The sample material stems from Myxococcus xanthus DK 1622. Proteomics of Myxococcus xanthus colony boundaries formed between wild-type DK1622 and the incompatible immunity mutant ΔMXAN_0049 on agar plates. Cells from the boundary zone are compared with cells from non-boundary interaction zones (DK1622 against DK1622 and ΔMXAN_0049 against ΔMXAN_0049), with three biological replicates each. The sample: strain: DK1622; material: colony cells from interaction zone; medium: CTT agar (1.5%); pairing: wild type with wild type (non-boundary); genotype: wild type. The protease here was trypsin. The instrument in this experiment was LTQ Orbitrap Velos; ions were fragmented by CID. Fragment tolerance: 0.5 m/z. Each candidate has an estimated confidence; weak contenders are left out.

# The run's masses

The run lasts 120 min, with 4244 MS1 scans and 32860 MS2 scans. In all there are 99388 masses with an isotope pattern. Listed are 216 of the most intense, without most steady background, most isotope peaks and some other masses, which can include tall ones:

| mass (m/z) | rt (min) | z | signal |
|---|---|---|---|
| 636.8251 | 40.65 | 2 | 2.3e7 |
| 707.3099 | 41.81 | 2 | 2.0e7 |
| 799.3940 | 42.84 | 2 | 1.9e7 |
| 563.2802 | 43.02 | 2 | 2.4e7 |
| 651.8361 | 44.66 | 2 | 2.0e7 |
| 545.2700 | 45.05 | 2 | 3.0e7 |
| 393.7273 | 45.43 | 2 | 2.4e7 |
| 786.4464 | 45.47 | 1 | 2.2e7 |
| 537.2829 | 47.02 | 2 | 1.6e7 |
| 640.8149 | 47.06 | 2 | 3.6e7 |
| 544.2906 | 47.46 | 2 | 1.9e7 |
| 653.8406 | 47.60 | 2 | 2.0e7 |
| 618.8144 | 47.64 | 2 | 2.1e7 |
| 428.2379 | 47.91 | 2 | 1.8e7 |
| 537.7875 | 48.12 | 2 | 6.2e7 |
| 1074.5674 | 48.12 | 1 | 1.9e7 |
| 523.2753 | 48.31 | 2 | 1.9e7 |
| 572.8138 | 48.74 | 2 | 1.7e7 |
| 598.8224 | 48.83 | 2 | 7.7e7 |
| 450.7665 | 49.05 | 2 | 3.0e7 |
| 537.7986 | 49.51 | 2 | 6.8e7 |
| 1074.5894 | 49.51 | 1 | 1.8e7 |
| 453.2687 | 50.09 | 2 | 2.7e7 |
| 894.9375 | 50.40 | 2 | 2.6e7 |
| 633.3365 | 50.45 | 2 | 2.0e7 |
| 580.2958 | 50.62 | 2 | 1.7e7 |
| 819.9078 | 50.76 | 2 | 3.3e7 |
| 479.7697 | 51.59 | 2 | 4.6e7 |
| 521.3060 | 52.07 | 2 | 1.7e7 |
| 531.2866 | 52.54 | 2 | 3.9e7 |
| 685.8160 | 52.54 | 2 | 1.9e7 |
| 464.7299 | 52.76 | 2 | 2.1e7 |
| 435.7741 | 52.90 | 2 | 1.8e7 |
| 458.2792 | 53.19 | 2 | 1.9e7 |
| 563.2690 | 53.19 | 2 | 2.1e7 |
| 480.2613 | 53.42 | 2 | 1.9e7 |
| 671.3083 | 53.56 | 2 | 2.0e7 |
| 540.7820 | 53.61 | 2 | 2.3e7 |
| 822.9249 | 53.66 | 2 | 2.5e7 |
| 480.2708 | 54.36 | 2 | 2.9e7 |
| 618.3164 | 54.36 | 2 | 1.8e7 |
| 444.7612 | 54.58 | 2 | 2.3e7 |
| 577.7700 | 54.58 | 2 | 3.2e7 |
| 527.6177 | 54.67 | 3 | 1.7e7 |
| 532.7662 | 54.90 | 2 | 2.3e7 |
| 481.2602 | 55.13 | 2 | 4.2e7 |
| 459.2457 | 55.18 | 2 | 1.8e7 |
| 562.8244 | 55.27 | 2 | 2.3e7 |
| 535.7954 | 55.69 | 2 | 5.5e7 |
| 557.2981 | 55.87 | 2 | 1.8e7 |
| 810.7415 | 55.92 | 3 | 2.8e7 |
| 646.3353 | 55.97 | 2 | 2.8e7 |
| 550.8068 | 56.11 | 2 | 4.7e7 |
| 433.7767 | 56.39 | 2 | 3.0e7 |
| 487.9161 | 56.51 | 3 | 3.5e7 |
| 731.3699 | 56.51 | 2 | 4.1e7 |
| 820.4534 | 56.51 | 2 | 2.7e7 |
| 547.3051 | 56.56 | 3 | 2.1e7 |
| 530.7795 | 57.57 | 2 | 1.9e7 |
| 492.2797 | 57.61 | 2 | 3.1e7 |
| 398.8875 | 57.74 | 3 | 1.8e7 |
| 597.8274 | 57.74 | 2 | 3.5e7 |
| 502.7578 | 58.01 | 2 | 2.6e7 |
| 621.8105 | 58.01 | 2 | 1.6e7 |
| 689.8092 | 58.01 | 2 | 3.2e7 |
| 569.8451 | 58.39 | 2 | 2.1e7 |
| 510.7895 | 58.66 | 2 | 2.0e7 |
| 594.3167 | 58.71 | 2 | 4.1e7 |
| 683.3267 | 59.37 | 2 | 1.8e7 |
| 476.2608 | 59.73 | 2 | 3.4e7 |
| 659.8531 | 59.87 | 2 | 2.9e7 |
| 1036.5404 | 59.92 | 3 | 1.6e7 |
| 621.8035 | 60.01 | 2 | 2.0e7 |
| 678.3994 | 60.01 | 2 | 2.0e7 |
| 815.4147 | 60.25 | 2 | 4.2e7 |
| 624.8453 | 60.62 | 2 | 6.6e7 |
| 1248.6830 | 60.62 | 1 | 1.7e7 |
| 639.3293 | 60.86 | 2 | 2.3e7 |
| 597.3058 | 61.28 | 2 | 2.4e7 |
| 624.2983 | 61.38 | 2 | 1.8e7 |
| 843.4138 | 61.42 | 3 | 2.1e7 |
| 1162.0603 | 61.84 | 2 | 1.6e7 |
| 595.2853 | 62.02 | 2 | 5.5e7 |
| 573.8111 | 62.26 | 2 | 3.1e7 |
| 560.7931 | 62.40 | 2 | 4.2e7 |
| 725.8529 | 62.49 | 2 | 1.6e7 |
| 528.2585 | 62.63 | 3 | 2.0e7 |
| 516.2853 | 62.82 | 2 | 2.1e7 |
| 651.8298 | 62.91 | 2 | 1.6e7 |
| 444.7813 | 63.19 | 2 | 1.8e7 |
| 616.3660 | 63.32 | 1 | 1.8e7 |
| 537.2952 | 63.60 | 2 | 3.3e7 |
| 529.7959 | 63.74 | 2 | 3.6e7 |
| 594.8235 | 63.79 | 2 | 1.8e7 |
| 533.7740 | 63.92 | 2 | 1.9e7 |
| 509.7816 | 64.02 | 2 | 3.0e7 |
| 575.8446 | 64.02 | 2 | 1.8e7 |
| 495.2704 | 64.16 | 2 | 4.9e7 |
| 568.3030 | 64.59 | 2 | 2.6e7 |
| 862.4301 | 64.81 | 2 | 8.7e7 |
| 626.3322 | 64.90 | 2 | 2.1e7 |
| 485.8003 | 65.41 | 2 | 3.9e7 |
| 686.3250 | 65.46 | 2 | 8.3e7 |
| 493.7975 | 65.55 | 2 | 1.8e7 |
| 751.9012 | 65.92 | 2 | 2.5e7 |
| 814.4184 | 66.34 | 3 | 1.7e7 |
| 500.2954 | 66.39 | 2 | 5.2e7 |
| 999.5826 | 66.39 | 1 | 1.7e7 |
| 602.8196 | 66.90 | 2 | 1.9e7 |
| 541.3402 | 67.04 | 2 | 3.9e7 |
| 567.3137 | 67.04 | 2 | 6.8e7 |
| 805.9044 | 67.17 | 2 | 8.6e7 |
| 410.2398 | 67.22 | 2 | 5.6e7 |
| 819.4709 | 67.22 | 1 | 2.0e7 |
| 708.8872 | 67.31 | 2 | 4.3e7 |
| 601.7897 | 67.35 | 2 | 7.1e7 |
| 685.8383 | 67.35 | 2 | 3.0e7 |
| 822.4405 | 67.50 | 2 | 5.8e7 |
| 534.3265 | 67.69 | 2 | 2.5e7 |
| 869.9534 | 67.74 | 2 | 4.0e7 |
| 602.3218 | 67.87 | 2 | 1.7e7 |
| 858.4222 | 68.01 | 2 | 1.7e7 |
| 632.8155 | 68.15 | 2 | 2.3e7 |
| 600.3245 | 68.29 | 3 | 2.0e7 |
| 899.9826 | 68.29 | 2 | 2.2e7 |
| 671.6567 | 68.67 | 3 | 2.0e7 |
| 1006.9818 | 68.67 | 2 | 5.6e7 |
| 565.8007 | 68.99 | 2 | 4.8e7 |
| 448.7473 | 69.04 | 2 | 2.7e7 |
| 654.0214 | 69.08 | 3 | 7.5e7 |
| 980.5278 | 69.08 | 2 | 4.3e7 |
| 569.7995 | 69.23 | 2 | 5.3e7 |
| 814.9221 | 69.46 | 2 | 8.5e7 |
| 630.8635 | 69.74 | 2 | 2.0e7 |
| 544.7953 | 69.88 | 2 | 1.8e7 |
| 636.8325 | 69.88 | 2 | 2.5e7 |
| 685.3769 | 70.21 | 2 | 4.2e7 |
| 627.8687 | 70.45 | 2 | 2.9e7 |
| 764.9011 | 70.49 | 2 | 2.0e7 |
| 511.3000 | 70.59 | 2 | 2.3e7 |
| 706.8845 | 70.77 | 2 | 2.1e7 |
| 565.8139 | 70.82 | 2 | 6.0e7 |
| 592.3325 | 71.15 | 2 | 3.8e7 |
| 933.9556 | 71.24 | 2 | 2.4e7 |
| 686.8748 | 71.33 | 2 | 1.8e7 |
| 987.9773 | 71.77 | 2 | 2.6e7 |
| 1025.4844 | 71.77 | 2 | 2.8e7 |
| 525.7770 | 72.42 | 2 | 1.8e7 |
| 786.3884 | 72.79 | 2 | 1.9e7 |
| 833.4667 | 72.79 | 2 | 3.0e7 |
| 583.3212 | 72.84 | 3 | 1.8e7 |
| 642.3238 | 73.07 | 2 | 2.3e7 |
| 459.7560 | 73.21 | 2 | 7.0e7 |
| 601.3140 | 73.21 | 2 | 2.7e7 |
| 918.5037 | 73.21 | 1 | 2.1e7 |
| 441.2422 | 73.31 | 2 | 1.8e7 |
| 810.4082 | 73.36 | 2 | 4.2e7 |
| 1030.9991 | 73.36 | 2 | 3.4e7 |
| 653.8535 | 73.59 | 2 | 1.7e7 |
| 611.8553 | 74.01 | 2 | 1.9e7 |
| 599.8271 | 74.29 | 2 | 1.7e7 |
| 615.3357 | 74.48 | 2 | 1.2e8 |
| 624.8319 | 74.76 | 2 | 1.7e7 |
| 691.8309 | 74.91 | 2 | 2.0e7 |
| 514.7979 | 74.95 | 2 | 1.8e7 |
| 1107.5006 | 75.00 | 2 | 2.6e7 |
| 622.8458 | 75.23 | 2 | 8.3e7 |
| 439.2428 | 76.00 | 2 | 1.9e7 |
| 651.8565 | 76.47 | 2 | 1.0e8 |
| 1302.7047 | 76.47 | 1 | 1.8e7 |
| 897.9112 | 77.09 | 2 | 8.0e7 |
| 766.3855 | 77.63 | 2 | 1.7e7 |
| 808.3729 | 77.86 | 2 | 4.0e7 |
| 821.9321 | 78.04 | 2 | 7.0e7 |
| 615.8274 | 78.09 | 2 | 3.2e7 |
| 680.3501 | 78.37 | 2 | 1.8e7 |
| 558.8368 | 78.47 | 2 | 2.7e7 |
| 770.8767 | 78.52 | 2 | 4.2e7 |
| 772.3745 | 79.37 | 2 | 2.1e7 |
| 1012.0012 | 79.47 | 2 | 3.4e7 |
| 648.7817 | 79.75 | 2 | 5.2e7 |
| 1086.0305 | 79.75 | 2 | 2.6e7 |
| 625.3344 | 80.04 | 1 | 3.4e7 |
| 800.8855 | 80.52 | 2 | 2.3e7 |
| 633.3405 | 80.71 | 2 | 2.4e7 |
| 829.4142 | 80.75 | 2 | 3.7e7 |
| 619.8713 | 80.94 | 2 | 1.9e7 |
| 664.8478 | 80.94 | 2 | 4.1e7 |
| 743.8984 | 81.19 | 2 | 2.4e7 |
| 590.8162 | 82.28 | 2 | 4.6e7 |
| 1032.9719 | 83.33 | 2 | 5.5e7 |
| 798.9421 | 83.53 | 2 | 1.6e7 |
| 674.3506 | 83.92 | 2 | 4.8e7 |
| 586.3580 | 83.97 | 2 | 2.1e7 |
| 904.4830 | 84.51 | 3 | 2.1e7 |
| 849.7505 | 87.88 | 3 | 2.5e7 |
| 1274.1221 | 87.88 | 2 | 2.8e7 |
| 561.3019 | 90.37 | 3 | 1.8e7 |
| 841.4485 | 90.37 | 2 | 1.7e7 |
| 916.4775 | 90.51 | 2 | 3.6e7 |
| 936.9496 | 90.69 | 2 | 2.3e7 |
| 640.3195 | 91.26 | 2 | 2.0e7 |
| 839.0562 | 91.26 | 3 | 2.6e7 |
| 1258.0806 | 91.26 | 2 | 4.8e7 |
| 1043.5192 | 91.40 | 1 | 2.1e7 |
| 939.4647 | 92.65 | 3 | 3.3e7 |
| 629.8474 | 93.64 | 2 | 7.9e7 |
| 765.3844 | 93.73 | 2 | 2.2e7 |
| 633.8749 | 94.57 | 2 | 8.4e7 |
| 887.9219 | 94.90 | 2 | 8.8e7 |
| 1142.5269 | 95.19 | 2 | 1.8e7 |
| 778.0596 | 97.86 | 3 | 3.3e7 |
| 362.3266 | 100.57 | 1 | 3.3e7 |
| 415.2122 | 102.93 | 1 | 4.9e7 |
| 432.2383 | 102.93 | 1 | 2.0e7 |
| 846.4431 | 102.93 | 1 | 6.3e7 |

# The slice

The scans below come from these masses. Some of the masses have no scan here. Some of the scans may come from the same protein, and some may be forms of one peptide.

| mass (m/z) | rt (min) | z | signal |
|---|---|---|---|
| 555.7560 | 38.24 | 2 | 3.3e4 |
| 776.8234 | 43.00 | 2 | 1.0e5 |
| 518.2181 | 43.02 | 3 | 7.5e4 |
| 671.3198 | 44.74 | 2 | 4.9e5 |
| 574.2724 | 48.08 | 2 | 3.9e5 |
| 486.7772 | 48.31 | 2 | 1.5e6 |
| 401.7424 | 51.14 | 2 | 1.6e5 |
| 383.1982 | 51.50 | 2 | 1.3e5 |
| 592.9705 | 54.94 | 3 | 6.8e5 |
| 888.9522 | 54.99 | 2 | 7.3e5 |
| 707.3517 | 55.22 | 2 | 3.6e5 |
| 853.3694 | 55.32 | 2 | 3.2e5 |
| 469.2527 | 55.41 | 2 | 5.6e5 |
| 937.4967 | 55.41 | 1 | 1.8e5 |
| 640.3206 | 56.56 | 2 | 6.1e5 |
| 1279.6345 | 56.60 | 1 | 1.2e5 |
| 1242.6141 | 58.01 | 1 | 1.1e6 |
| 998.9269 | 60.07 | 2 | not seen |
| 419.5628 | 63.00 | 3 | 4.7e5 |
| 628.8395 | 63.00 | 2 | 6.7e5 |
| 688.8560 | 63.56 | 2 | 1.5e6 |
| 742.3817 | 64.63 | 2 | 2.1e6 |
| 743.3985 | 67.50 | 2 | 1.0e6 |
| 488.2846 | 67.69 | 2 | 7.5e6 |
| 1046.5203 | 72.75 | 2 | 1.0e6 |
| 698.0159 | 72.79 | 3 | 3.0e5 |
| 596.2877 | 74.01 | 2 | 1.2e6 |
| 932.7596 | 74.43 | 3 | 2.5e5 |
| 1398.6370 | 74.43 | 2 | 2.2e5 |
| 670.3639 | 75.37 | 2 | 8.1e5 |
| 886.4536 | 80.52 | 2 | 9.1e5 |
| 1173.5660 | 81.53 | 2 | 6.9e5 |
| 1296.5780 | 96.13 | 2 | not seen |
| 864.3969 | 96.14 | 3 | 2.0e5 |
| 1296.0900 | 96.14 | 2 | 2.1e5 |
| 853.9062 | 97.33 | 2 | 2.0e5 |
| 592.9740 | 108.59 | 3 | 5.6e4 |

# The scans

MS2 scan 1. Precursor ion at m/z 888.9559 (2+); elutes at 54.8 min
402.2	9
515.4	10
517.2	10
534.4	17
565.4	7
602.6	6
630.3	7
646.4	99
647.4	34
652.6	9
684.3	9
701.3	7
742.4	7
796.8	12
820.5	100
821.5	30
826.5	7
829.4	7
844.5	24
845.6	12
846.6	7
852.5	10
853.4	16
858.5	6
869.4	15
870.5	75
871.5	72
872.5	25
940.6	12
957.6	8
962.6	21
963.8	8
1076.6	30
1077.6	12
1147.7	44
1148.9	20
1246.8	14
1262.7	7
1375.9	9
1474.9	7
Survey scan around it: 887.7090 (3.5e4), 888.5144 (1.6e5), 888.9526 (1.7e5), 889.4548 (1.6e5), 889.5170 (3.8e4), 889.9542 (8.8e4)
Annotation:
* 515.4 = y5
* 652.6 = y6 +H
* 820.5 = y8 +PA
* 962.6 = y10 +AA
* 1076.6 = y11 +N
* 1147.7 = y12 +A
* 1246.8 = y13 +V
* 1375.9 = y14 +E
* 796.8 = y16 2+ +SE
* 630.3 = b6
* 701.3 = b7 +A
* 957.6 = b10 +NAA
* 1262.7 = b13 +PAH
* 1474.9 = b15 +LV
* 684.3 = b7-NH3
* 869.4 = b9-NH3
* 858.5 = a9
* 402.2 = b4 or y4
* 821.5 = y8 isotope
* 963.8 = y10 isotope
* 1077.6 = y11 isotope
* 1148.9 = y12 isotope
Peptide call: NASEEVANAAPAHLVAGR
Match probability: 99%
Alternative assignments: none found

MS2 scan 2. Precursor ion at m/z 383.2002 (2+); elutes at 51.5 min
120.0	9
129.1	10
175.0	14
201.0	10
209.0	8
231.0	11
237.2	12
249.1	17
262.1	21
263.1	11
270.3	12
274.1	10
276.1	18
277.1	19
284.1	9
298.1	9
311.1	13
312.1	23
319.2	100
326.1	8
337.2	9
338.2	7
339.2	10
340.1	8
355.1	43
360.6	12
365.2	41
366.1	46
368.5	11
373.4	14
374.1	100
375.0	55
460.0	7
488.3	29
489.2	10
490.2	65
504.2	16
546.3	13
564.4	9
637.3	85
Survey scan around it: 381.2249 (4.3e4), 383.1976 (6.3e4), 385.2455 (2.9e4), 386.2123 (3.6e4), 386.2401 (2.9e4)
Annotation:
* 175.0 = y1 +R
* 262.1 = y2 +S
* 490.2 = y4 +DI
* 637.3 = y5 +F
* 319.2 = y5 2+
* 355.1 = y6 2+ +A
* 129.1 = b2 +GA
* 276.1 = b3 +F
* 504.2 = b5 +DI
* 374.1 = p-H2O 2+
* 120.0 = immonium F
Peptide call: GAFDISR
Match probability: 98%
Alternative assignments: none found

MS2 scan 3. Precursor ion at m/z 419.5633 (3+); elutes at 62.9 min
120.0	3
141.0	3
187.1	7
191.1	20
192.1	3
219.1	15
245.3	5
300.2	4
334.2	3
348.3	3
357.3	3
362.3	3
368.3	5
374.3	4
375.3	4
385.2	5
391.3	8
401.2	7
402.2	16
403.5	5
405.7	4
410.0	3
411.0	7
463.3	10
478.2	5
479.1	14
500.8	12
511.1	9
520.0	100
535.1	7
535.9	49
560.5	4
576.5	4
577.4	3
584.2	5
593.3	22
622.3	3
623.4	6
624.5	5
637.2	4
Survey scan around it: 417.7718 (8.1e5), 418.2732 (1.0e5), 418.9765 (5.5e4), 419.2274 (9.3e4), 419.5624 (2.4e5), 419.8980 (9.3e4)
Annotation:
* 405.7 = y7 2+
* 463.3 = y8 2+ +D
* 520.0 = y9 2+ +L
* 593.3 = y10 2+ +F
* 219.1 = b2 +AF
* 584.2 = b5 +LDH
* 191.1 = a2
* 511.1 = y9-H2O 2+ or y9-NH3 2+
* 120.0 = immonium F
Peptide call: AFLDHIGQTVR
Match probability: 99%
Alternative assignments: none found

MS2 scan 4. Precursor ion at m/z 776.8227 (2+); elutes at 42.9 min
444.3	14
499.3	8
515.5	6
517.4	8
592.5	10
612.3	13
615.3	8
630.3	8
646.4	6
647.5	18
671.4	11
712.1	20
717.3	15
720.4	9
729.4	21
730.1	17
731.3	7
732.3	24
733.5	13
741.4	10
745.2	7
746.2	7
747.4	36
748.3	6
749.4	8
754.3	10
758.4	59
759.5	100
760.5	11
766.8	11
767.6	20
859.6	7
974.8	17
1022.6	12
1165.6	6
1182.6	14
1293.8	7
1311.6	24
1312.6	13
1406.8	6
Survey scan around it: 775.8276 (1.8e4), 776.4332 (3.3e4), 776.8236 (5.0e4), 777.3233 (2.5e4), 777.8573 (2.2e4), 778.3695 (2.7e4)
Annotation:
* 615.3 = y5
* 859.6 = y7 +ED
* 1022.6 = y8 +Y
* 1182.6 = y9 +C[Carbamidomethyl]
* 1311.6 = y10 +E
* 720.4 = y11 2+ +Q
* 1406.8 = b11
* 1165.6 = y9-NH3
* 1293.8 = y10-H2O
* 647.5 = y10-H2O 2+
* 1312.6 = y10 isotope
Peptide call: IQEC[Carbamidomethyl]YEDHMAEK
Match probability: 99%
Alternative assignments: none found

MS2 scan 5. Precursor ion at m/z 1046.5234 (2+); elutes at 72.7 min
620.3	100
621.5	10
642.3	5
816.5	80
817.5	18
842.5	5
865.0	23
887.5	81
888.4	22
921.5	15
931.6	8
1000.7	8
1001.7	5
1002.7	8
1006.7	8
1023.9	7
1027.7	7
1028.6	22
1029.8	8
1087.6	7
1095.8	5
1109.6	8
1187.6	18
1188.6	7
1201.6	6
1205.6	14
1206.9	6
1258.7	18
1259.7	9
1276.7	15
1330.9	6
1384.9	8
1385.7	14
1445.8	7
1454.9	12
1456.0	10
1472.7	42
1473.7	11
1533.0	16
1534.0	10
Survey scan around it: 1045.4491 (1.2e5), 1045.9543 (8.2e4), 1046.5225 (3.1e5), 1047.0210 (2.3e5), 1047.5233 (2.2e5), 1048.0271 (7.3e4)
Annotation:
* 620.3 = y5
* 816.5 = y7 +PV
* 887.5 = y8 +A
* 1000.7 = y9 +I
* 1087.6 = y10 +S
* 1201.6 = y11 +N
* 1445.8 = y13 +DE
* 865.0 = y16 2+ +PVS
* 921.5 = y17 2+ +L
* 1205.6 = b11
* 1276.7 = b12 +A
* 1472.7 = b14 +PV
* 1187.6 = b11-H2O
* 1258.7 = b12-H2O
* 621.5 = y5 isotope
* 817.5 = y7 isotope
* 888.4 = y8 isotope
* 1001.7 = y9 isotope
* 1259.7 = b12-H2O isotope
* 1473.7 = b14 isotope
Peptide call: YSLPVSDENSIAPVPQYGR
Match probability: 99%
Alternative assignments: none found

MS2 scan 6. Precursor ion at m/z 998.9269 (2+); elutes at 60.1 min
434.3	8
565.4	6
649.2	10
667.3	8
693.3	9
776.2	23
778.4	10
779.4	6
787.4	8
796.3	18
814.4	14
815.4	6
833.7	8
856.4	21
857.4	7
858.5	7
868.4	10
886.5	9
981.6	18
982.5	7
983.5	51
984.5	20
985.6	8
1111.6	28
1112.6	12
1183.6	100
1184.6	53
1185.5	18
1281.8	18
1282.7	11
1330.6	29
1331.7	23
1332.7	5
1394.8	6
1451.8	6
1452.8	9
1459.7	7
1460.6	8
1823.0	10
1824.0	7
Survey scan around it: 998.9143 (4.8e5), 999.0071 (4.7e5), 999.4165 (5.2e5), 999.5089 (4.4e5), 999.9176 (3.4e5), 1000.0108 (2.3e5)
Annotation:
* 565.4 = y4
* 693.3 = y5 +Q
* 856.4 = y6 +Y
* 1183.6 = y9 +PTE
* 1330.6 = y10 +F
* 1459.7 = y11 +E
* 667.3 = b6
* 814.4 = b7 +F
* 649.2 = b6-H2O
* 796.3 = b7-H2O
* 815.4 = b7 isotope
* 857.4 = y6 isotope
* 1184.6 = y9 isotope
* 1331.7 = y10 isotope
* 1460.6 = y11 isotope
Peptide call: YGTSEEFPTEYQTC[Carbamidomethyl]ER
Match probability: 90%
Alternative assignments: none found

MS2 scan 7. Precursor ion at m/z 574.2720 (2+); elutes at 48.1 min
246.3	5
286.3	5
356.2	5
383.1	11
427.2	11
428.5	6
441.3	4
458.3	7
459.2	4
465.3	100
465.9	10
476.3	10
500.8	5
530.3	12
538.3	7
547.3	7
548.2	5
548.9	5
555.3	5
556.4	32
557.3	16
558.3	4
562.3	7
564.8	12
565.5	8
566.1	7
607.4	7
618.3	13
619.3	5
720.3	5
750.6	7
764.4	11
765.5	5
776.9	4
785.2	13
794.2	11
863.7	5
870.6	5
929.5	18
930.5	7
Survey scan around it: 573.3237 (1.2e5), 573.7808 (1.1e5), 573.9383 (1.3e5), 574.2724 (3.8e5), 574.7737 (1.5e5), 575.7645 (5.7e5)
Annotation:
* 246.3 = y2 +AR
* 476.3 = y4 +DD
* 547.3 = y5 +A
* 618.3 = y6 +A
* 929.5 = y9 +PDV
* 465.3 = y9 2+
* 500.8 = y10 2+ +A
* 530.3 = b5
* 458.3 = y4-H2O
* 619.3 = y6 isotope
* 930.5 = y9 isotope
Peptide call: FAPDVAADDAR
Match probability: 99%
Alternative assignments: none found

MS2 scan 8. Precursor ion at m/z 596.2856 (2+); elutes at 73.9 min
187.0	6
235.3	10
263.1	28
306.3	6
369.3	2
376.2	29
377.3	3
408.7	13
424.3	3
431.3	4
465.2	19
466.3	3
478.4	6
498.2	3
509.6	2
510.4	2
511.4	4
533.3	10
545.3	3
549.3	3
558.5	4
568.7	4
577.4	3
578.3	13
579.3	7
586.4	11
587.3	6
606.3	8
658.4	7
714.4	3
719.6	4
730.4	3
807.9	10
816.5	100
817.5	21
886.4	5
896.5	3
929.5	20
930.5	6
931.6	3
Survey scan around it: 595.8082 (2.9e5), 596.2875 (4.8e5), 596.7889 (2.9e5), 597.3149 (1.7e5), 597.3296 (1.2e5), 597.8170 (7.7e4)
Annotation:
* 306.3 = y2 +MR
* 478.4 = y4 +GD
* 549.3 = y5 +A
* 606.3 = y6 +G
* 719.6 = y7 +I
* 816.5 = y8 +P
* 408.7 = y8 2+
* 929.5 = y9 +L
* 465.2 = y9 2+
* 263.1 = b2 +MM
* 376.2 = b3 +L
* 586.4 = b5 +PI
* 714.4 = b7 +GA
* 886.4 = b9 +GD
* 235.3 = a2
* 377.3 = b3 isotope
* 817.5 = y8 isotope
* 930.5 = y9 isotope
Peptide call: MMLPIGAGDMR
Match probability: 99%
Alternative assignments: none found

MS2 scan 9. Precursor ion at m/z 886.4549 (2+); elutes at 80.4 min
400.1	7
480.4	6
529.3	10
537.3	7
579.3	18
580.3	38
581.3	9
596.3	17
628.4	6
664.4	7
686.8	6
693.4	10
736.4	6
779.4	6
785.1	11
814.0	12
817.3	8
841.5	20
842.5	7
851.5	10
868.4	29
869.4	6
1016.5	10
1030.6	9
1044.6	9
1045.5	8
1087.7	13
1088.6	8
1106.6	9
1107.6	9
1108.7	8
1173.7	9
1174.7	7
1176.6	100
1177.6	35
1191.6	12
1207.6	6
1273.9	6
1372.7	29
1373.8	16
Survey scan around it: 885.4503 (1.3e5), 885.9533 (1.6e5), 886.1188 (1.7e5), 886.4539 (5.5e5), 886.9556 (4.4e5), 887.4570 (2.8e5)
Annotation:
* 537.3 = y4
* 851.5 = y6 +QW
* 1176.6 = y9 +PEV
* 1372.7 = y11 +PV
* 686.8 = y11 2+
* 779.4 = y13 2+ +AN
* 400.1 = b4
* 596.3 = b6 +PV
* 693.4 = b7 +P
* 580.3 = y9-H2O 2+
* 480.4 = b5-NH3
* 579.3 = b6-NH3
* 1177.6 = y9 isotope
* 1373.8 = y11 isotope
Peptide call: ITANPVPEVQWNFEK
Match probability: 90%
Alternative assignments: none found

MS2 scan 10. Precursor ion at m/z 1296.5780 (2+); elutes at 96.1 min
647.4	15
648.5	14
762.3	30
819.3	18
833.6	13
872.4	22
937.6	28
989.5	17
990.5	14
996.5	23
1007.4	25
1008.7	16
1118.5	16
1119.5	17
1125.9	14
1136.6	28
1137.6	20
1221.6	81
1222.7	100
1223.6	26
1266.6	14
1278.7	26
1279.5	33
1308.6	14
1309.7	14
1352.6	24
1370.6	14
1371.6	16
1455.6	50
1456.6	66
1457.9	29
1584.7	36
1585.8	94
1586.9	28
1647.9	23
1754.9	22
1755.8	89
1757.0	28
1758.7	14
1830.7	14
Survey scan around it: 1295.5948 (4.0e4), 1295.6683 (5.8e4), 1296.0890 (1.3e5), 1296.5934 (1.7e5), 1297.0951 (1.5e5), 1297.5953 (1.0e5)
Annotation:
* 647.4 = y5
* 762.3 = y6 +D
* 833.6 = y7 +A
* 996.5 = y8 +Y
* 1222.7 = y10 +PQ[Deamidated]
* 1309.7 = y11 +S
* 1456.6 = y12 +F
* 1585.8 = y13 +E
* 1755.8 = y15 +GL
* 1007.4 = b9
* 1136.6 = b10 +E
* 1370.6 = b12 +FS
* 819.3 = b7-H2O
* 989.5 = b9-H2O
* 1118.5 = b10-H2O
* 1119.5 = b10-NH3
* 1352.6 = b12-H2O
* 1137.6 = b10 isotope
* 1223.6 = y10 isotope
* 1586.9 = y13 isotope
* 1757.0 = y15 isotope
Peptide call: AETFC[Carbamidomethyl]DLGLEFSPQ[Deamidated]YADLWSNK
Match probability: 65%
Alternative assignments: AETFC[Carbamidomethyl]DLGLEFSPQYADLWSNK isolated at M+1 (prob. 20%)

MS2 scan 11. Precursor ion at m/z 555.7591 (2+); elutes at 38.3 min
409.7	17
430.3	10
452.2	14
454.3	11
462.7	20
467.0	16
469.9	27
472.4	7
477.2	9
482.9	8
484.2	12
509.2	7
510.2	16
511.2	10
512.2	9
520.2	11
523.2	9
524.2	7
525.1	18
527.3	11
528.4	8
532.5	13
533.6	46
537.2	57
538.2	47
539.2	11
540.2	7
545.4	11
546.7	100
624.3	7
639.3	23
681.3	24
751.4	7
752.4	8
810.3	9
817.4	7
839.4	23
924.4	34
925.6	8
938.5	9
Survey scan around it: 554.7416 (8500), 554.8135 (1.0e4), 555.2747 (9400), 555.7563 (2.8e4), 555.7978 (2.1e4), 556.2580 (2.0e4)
Annotation:
* 477.2 = y5
* 624.3 = y6 +F
* 681.3 = y7 +G
* 810.3 = y8 +E
* 924.4 = y9 +N
* 462.7 = y9 2+
* 430.3 = b4
* 817.4 = b9-H2O
* 546.7 = p-H2O 2+
* 925.6 = y9 isotope
Peptide call: SVNEGFSGGEK
Match probability: 99%
Alternative assignments: none found

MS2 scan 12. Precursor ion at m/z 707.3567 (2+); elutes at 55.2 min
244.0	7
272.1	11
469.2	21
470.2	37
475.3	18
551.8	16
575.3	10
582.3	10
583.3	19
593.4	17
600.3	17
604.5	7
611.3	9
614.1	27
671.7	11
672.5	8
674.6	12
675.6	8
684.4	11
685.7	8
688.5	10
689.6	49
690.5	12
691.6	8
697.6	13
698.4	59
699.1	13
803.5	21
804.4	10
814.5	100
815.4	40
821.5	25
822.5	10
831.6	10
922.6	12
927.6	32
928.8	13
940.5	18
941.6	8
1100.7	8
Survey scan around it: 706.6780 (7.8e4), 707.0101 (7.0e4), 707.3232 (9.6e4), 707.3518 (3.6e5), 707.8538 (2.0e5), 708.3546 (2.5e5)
Annotation:
* 475.3 = y4
* 814.5 = y7 +PLE
* 927.6 = y8 +L
* 244.0 = b2 +QD
* 600.3 = b6
* 469.2 = b5-H2O
* 470.2 = b5-NH3
* 582.3 = b6-H2O
* 583.3 = b6-NH3
* 698.4 = p-H2O 2+
* 815.4 = y7 isotope
Peptide call: QDAGDLPLETQAR
Match probability: 99%
Alternative assignments: none found

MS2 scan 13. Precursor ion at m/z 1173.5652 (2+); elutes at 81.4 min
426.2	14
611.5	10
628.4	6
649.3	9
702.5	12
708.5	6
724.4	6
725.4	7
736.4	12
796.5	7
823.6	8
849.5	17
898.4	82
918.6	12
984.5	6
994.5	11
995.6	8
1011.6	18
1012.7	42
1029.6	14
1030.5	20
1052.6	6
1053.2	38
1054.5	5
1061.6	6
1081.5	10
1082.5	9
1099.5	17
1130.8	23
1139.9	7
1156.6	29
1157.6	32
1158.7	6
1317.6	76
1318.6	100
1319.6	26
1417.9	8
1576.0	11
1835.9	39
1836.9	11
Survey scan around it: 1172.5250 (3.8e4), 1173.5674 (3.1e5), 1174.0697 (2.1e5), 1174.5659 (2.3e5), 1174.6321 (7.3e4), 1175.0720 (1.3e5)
Annotation:
* 649.3 = y5
* 1317.6 = y12
* 1052.6 = y20 2+
* 1029.6 = b10
* 1011.6 = b10-H2O
Peptide call: ELPTAPYGTVPGTEGNIVEDMR
Match probability: 60%
Alternative assignments: none found

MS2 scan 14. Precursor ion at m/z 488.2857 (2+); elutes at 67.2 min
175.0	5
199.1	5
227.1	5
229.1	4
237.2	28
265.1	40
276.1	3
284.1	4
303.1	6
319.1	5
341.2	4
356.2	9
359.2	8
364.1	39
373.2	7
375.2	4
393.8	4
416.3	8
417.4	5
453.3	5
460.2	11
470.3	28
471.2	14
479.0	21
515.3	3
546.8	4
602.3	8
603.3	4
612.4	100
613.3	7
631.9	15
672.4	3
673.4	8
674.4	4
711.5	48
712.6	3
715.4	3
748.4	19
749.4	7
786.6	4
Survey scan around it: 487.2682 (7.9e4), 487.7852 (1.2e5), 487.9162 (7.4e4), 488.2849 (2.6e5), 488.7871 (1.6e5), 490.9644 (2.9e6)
Annotation:
* 175.0 = y1 +R
* 303.1 = y3 +AG
* 416.3 = y4 +L
* 515.3 = y5 +V
* 602.3 = y6 +S
* 673.4 = y7 +A
* 786.6 = y8 +L
* 393.8 = y8 2+
* 373.2 = b4
* 460.2 = b5 +S
* 672.4 = b7 +VL
* 284.1 = b3-H2O
* 715.4 = a8
* 479.0 = p-H2O 2+
* 603.3 = y6 isotope
* 674.4 = y7 isotope
Peptide call: STLASVLAGR isolated at M+1
Match probability: 60%
Alternative assignments: STALSVLQR isolated at M+1 (prob. 30%)

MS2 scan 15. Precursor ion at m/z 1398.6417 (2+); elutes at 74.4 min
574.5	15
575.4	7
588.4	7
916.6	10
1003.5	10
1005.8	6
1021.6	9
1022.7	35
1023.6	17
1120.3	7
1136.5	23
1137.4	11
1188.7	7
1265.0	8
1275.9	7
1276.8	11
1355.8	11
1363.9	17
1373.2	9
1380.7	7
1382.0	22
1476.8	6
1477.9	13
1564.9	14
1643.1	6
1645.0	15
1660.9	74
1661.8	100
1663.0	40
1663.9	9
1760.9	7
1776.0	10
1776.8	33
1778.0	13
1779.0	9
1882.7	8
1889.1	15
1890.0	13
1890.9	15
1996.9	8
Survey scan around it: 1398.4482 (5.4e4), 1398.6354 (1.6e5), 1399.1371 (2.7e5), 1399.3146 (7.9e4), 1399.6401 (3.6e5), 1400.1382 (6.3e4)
Annotation:
* 574.5 = y5
* 1188.7 = y10
* 1275.9 = y11 +S
* 1476.8 = y13 +NS
* 1660.9 = y15 +PS
* 1776.0 = y16 +D
* 1889.1 = y17 +L
* 1021.6 = b9
* 1136.5 = b10 +D
* 1003.5 = b9-H2O
* 575.4 = y5 isotope
* 1137.4 = b10 isotope
* 1890.0 = y17 isotope
Peptide call: ESFANC[Carbamidomethyl]AQLDPSNSSC[Carbamidomethyl]INNLSLAQR
Match probability: 90%
Alternative assignments: none found

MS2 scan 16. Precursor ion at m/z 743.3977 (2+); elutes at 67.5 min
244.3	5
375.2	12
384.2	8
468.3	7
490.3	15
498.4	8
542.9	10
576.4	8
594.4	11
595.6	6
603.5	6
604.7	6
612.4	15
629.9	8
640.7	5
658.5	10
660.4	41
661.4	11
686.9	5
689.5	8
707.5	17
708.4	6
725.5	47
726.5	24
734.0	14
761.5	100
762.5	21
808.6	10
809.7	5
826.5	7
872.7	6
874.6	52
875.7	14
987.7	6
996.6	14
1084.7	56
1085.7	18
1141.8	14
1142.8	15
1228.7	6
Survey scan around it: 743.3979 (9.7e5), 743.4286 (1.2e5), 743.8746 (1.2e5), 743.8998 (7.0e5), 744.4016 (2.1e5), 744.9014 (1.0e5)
Annotation:
* 375.2 = y3 +AER
* 490.3 = y4 +D
* 603.5 = y5 +L
* 660.4 = y6 +G
* 761.5 = y7 +T
* 874.6 = y8 +I
* 987.7 = y9 +I
* 1084.7 = y10 +P
* 542.9 = y10 2+
* 1141.8 = y11 +G
* 1228.7 = y12 +S
* 658.5 = y13 2+ +S
* 686.9 = y14 2+ +G
* 612.4 = b7
* 725.5 = b8 +I
* 826.5 = b9 +T
* 996.6 = b11 +GL
* 384.2 = b5-H2O
* 594.4 = b7-H2O
* 707.5 = b8-H2O
* 808.6 = b9-H2O
* 595.6 = b7-H2O isotope
* 661.4 = y6 isotope
* 708.4 = b8-H2O isotope
* 726.5 = b8 isotope
* 762.5 = y7 isotope
* 809.7 = b9-H2O isotope
* 875.7 = y8 isotope
* 1085.7 = y10 isotope
Peptide call: LGSSGPIITGLDAER
Match probability: 99%
Alternative assignments: none found

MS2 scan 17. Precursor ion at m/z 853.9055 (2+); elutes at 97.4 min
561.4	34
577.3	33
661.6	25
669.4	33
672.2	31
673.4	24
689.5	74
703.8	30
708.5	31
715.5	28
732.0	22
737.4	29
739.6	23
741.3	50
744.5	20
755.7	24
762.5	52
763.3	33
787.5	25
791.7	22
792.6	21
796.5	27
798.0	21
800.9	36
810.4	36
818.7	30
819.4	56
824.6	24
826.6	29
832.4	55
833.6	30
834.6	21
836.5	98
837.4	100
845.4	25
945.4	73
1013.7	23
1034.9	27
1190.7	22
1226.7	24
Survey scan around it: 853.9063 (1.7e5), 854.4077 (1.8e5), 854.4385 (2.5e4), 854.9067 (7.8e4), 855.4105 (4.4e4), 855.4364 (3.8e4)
Annotation:
* 762.5 = y7
* 1034.9 = y10 +NSA
* 787.5 = b7
* 945.4 = b9 +SA
* 1226.7 = b12 +PAL
* 744.5 = y7-H2O
* 763.3 = y7 isotope
Peptide call: DTQQAENSAPALFMLA
Match probability: 55%
Alternative assignments: none found

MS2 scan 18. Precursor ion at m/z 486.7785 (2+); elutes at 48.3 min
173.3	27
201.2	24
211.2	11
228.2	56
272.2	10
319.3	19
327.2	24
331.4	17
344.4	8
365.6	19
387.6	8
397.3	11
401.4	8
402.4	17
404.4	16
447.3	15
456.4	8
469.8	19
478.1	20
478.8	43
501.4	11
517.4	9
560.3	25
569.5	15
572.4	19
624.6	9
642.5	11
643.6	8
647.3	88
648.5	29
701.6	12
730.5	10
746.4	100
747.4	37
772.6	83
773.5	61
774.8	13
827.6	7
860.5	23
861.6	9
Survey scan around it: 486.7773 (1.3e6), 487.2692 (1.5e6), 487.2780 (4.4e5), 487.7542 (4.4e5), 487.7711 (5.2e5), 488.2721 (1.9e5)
Annotation:
* 331.4 = y3 +GVR
* 402.4 = y4 +A
* 501.4 = y5 +V
* 572.4 = y6 +A
* 701.6 = y7 +E
* 772.6 = y8 +A
* 201.2 = b2 +TV
* 272.2 = b3 +A
* 401.4 = b4 +E
* 642.5 = b7 +AVA
* 173.3 = a2
* 478.1 = p-H2O 2+
Peptide call: TVAEAVAGVR
Match probability: 99%
Alternative assignments: none found

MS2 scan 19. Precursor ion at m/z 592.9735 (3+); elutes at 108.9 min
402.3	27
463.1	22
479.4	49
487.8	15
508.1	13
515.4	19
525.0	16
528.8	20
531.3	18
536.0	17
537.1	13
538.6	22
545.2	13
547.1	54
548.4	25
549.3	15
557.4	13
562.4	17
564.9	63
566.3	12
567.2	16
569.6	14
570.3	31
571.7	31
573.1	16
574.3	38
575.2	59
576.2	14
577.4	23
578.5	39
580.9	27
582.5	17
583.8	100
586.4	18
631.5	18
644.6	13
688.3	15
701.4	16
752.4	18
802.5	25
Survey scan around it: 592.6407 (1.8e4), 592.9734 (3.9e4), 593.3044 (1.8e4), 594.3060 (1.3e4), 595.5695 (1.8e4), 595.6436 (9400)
Annotation:
* 515.4 = y5
* 574.3 = y12 2+
* 531.3 = b5
* 701.4 = b7 +VA
* 479.4 = b10 2+ +NAA
* 402.3 = y4 or b4
Peptide call: NASEEVANAAPAHLVAGR
Match probability: 90%
Alternative assignments: none found

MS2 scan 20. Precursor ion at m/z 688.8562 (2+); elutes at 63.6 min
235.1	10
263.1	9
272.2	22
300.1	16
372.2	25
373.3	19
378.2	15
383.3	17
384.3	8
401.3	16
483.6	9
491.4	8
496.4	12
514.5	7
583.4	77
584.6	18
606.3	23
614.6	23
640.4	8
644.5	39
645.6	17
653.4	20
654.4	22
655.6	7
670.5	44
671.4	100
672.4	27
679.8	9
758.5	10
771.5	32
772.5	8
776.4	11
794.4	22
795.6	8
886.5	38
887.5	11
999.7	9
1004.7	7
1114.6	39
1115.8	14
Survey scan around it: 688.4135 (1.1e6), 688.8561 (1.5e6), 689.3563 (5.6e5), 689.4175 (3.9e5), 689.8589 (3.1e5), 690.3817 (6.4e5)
Annotation:
* 272.2 = y2 +PR
* 373.3 = y3 +T
* 583.4 = y5 +PI
* 771.5 = y7 +ST
* 886.5 = y8 +D
* 999.7 = y9 +L
* 1114.6 = y10 +D
* 263.1 = b2 +YV
* 378.2 = b3 +D
* 491.4 = b4 +L
* 606.3 = b5 +D
* 794.4 = b7 +ST
* 1004.7 = b9 +PI
* 776.4 = b7-H2O
* 235.1 = a2
* 679.8 = p-H2O 2+
* 772.5 = y7 isotope
* 795.6 = b7 isotope
* 887.5 = y8 isotope
* 1115.8 = y10 isotope
Peptide call: YVDLDSTPITPR
Match probability: 98%
Alternative assignments: none found

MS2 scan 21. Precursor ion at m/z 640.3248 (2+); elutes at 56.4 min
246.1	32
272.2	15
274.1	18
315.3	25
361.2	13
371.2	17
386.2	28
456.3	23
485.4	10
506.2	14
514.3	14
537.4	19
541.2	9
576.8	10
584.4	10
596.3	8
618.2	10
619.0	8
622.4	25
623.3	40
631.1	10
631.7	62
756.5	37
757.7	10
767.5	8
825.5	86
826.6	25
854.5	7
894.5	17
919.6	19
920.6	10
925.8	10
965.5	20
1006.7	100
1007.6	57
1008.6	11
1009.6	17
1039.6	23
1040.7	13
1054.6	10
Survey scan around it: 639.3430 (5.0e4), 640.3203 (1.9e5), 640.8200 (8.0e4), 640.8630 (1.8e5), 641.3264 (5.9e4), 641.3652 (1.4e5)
Annotation:
* 315.3 = y3 +PAK
* 386.2 = y4 +A
* 485.4 = y5 +V
* 584.4 = y6 +V
* 756.5 = y8 +GD
* 919.6 = y9 +Y
* 1006.7 = y10 +S
* 274.1 = b2 +C[Carbamidomethyl]I
* 361.2 = b3 +S
* 894.5 = b8
* 965.5 = b9 +A
* 506.2 = b4-H2O
* 246.1 = a2
* 767.5 = a7
* 631.7 = p-H2O 2+
* 757.7 = y8 isotope
* 920.6 = y9 isotope
* 1007.6 = y10 isotope
Peptide call: C[Carbamidomethyl]ISYGDVVAPAK
Match probability: 99%
Alternative assignments: none found

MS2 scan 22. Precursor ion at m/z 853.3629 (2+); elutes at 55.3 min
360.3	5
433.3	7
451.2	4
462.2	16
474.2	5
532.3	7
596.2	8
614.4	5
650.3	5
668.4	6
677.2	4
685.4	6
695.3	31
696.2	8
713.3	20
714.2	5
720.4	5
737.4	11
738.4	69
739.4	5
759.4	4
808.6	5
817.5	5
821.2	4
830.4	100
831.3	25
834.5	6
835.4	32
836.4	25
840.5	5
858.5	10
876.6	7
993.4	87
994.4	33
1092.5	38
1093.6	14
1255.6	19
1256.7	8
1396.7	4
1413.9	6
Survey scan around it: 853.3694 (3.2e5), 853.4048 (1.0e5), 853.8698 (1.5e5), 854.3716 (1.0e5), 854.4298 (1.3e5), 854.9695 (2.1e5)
Annotation:
* 360.3 = y4
* 830.4 = y8
* 993.4 = y9 +Y
* 1092.5 = y10 +V
* 1255.6 = y11 +Y
* 451.2 = b4
* 614.4 = b5 +Y
* 713.3 = b6 +V
* 876.6 = b7 +Y
* 1396.7 = y13-NH3
* 433.3 = b4-H2O
* 596.2 = b5-H2O
* 695.3 = b6-H2O
* 858.5 = b7-H2O
* 685.4 = a6
* 696.2 = b6-H2O isotope
* 714.2 = b6 isotope
* 831.3 = y8 isotope
* 994.4 = y9 isotope
* 1093.6 = y10 isotope
* 1256.7 = y11 isotope
Peptide call: YEGTYVYPEEDGGAR
Match probability: 90%
Alternative assignments: none found

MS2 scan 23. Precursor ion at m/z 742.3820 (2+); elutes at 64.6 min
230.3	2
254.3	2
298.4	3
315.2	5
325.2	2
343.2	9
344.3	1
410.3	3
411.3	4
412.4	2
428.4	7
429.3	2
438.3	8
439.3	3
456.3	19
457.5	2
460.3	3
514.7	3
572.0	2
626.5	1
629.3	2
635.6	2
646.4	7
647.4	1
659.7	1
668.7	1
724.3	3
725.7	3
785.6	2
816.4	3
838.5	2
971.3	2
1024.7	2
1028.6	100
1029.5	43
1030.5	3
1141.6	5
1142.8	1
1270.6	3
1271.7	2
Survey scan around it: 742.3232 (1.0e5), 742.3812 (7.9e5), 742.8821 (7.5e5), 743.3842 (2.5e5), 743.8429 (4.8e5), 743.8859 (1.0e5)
Annotation:
* 460.3 = y4
* 646.4 = y6 +GE
* 816.4 = y8 +AV
* 1028.6 = y10 +PD
* 514.7 = y10 2+
* 1141.6 = y11 +I
* 343.2 = b4
* 456.3 = b5 +I
* 838.5 = b9
* 629.3 = y6-NH3
* 325.2 = b4-H2O
* 438.3 = b5-H2O
* 315.2 = a4
* 428.4 = a5
* 457.5 = b5 isotope
* 647.4 = y6 isotope
* 1029.5 = y10 isotope
* 1142.8 = y11 isotope
Peptide call: LTGAIPDAVGEGPMR
Match probability: 90%
Alternative assignments: none found

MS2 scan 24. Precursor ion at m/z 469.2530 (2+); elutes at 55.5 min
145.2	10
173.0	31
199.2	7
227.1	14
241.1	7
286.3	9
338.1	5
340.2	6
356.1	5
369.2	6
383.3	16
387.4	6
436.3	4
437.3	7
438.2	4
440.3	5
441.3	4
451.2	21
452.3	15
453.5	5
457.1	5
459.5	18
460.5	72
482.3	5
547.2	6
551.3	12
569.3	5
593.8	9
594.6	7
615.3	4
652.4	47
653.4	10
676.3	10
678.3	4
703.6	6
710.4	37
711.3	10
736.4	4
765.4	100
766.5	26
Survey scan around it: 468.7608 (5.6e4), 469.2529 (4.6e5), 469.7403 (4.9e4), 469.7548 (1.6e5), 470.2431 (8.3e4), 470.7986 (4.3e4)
Annotation:
* 436.3 = y4
* 551.3 = y5 +D
* 652.4 = y6 +T
* 765.4 = y7 +L
* 383.3 = y7 2+
* 173.0 = b2 +TA
* 286.3 = b3 +L
* 387.4 = b4 +T
* 369.2 = b4-H2O
* 145.2 = a2
* 460.5 = p-H2O 2+
* 653.4 = y6 isotope
* 766.5 = y7 isotope
Peptide call: TALTDAAFK
Match probability: 98%
Alternative assignments: none found

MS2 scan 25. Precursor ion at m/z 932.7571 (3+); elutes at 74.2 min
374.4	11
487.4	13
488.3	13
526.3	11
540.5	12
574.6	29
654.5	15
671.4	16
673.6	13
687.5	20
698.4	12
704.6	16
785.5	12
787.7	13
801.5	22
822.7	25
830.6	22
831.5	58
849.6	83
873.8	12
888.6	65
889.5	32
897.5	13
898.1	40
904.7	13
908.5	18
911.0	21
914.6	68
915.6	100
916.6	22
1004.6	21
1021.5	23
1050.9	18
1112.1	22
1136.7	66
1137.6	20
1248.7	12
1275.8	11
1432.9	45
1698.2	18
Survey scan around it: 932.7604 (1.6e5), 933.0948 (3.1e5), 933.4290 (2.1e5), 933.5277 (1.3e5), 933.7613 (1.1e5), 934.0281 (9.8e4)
Same neutral mass as scan 15, at another charge and at about the same time. Recurring here: that scan's b9, b10, y5 and y11.
Annotation:
* 374.4 = y3 +AQR
* 487.4 = y4 +L
* 574.6 = y5 +S
* 687.5 = y6 +L
* 801.5 = y7 +N
* 915.6 = y8 +N
* 1275.8 = y11 +SC[Carbamidomethyl]I
* 888.6 = y16 2+
* 908.5 = b8
* 1021.5 = b9 +L
* 1136.7 = b10 +D
* 1112.1 = b20 2+
* 897.5 = y8-H2O
* 916.6 = y8 isotope
* 1137.6 = b10 isotope
Peptide call: ESFANC[Carbamidomethyl]AQLDPSNSSC[Carbamidomethyl]INNLSLAQR
Match probability: 90%
Alternative assignments: none found

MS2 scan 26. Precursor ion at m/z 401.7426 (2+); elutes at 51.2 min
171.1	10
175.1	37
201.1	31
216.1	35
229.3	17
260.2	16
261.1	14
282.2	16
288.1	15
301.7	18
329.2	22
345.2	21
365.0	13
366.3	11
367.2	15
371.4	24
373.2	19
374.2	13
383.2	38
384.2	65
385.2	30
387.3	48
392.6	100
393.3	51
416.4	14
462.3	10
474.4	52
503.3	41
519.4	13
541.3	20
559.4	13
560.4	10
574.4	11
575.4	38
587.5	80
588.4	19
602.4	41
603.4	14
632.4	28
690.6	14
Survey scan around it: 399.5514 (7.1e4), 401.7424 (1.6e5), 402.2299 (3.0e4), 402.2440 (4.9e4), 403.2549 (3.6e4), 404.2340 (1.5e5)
Annotation:
* 175.1 = y1 +R
* 288.1 = y2 +L
* 345.2 = y3 +G
* 503.3 = y5 +SA
* 602.4 = y6 +V
* 301.7 = y6 2+
* 201.1 = b2 +LS
* 387.3 = b4 +VS
* 282.2 = b3-H2O
* 392.6 = p-H2O 2+
* 603.4 = y6 isotope
Peptide call: LSVSAGLR
Match probability: 99%
Alternative assignments: none found

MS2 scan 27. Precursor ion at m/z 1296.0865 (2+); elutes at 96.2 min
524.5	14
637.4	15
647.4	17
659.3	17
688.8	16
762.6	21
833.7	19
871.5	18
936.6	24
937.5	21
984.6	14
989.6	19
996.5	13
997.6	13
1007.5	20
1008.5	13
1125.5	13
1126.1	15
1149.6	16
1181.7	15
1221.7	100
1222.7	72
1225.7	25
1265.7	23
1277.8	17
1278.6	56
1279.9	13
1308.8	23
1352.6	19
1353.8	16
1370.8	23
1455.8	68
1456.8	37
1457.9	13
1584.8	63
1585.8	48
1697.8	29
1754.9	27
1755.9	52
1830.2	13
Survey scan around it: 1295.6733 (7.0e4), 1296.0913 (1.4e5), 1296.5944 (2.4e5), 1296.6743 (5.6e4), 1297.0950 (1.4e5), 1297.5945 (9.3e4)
Annotation:
* 647.4 = y5
* 762.6 = y6 +D
* 996.5 = y8 +YA
* 1221.7 = y10 +PQ
* 1308.8 = y11 +S
* 1455.8 = y12 +F
* 1584.8 = y13 +E
* 1697.8 = y14 +L
* 1754.9 = y15 +G
* 1007.5 = b9
* 1370.8 = b12 +EFS
* 989.6 = b9-H2O
* 1265.7 = b11-H2O
* 1352.6 = b12-H2O
* 1008.5 = b9 isotope
* 1222.7 = y10 isotope
* 1353.8 = b12-H2O isotope
* 1456.8 = y12 isotope
* 1585.8 = y13 isotope
Peptide call: AETFC[Carbamidomethyl]DLGLEFSPQYADLWSNK
Match probability: 90%
Alternative assignments: none found

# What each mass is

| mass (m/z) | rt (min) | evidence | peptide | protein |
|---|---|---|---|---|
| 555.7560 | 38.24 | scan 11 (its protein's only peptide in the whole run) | SVNEGFSGGEK | sufC (rests on one peptide) |
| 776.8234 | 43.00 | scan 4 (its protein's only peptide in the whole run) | IQEC[Carbamidomethyl]YEDHMAEK | Conserved domain protein (Q1D5U5) (rests on one peptide) |
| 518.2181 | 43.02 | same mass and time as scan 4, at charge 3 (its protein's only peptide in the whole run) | IQEC[Carbamidomethyl]YEDHMAEK | Conserved domain protein (Q1D5U5) (rests on one peptide) |
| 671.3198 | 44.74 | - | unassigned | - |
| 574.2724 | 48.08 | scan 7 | FAPDVAADDAR | Glutathione peroxidase (Q1CWM0) |
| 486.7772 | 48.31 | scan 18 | TVAEAVAGVR | TonB-dependent receptor (Q1DEY6) |
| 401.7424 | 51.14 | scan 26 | LSVSAGLR | TonB-dependent receptor (Q1DEY6) |
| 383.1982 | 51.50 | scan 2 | GAFDISR | TonB-dependent receptor (Q1DEY6) |
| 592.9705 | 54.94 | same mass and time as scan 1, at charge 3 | NASEEVANAAPAHLVAGR | TonB-dependent receptor (Q1DEY6) |
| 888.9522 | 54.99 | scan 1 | NASEEVANAAPAHLVAGR | TonB-dependent receptor (Q1DEY6) |
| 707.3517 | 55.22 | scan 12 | QDAGDLPLETQAR | TonB-dependent receptor (Q1DEY6) |
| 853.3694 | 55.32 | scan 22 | YEGTYVYPEEDGGAR | TonB-dependent receptor (Q1DEY6) |
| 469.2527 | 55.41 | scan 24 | TALTDAAFK | Tetratricopeptide repeat protein (Q1D9I8) |
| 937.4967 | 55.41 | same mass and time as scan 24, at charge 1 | TALTDAAFK | Tetratricopeptide repeat protein (Q1D9I8) |
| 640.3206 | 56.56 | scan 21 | C[Carbamidomethyl]ISYGDVVAPAK | rplJ |
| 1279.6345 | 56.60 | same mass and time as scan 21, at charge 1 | C[Carbamidomethyl]ISYGDVVAPAK | rplJ |
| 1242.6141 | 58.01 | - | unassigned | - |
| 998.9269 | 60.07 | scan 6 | YGTSEEFPTEYQTC[Carbamidomethyl]ER | Tetratricopeptide repeat protein (Q1D9I8) |
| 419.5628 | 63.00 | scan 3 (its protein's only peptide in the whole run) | AFLDHIGQTVR | Uncharacterized protein (Q1D093) (rests on one peptide) |
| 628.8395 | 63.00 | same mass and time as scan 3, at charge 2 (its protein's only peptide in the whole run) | AFLDHIGQTVR | Uncharacterized protein (Q1D093) (rests on one peptide) |
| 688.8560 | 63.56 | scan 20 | YVDLDSTPITPR | TonB-dependent receptor (Q1DEY6) |
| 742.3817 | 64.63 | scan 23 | LTGAIPDAVGEGPMR | Glutathione peroxidase (Q1CWM0) |
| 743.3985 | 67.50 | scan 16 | LGSSGPIITGLDAER | TonB-dependent receptor (Q1DEY6) |
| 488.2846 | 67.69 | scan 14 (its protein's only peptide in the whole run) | STLASVLAGR isolated at M+1 (uncertain) | sufC, if the peptide is right (rests on one peptide) |
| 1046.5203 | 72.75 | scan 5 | YSLPVSDENSIAPVPQYGR | TonB-dependent receptor (Q1DEY6) |
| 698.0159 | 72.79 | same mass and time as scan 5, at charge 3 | YSLPVSDENSIAPVPQYGR | TonB-dependent receptor (Q1DEY6) |
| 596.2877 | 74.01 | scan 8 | MMLPIGAGDMR | TonB-dependent receptor (Q1DEY6) |
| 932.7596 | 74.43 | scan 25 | ESFANC[Carbamidomethyl]AQLDPSNSSC[Carbamidomethyl]INNLSLAQR | Tetratricopeptide repeat protein (Q1D9I8) |
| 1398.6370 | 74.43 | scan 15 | ESFANC[Carbamidomethyl]AQLDPSNSSC[Carbamidomethyl]INNLSLAQR | Tetratricopeptide repeat protein (Q1D9I8) |
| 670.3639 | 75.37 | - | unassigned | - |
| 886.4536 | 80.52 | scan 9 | ITANPVPEVQWNFEK | Glutathione peroxidase (Q1CWM0) |
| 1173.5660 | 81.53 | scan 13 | ELPTAPYGTVPGTEGNIVEDMR (uncertain) | TonB-dependent receptor (Q1DEY6), if the peptide is right |
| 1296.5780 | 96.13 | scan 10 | AETFC[Carbamidomethyl]DLGLEFSPQ[Deamidated]YADLWSNK (uncertain) | Tetratricopeptide repeat protein (Q1D9I8) |
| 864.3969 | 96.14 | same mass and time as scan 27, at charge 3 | AETFC[Carbamidomethyl]DLGLEFSPQYADLWSNK | Tetratricopeptide repeat protein (Q1D9I8) |
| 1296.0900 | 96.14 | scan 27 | AETFC[Carbamidomethyl]DLGLEFSPQYADLWSNK | Tetratricopeptide repeat protein (Q1D9I8) |
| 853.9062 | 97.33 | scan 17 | DTQQAENSAPALFMLA (uncertain) | Tetratricopeptide repeat protein (Q1D9I8), if the peptide is right |
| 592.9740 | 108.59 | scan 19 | NASEEVANAAPAHLVAGR | TonB-dependent receptor (Q1DEY6) |

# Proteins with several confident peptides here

- Scans 1, 2, 5, 8, 12, 16, 18, 19, 20, 22 and 26: 10 peptides of TonB-dependent receptor (MXAN_0518, Q1DEY6). These scans cover residues 376-385, 524-538, 605-626, 665-677, 694-701, 705-716, 851-879 and 930-948 of its 958 residues. Scan 13 may belong here too.
- Scans 6, 10, 15, 24, 25 and 27: 4 peptides of Tetratricopeptide repeat protein (MXAN_2465, Q1D9I8). These scans cover residues 9-30, 181-205, 207-215 and 290-305 of its 312 residues. Scan 17 may belong here too.
- Scans 7, 9 and 23: 3 peptides of Glutathione peroxidase (MXAN_7090, Q1CWM0). These scans cover residues 111-125, 133-147 and 160-170 of its 183 residues.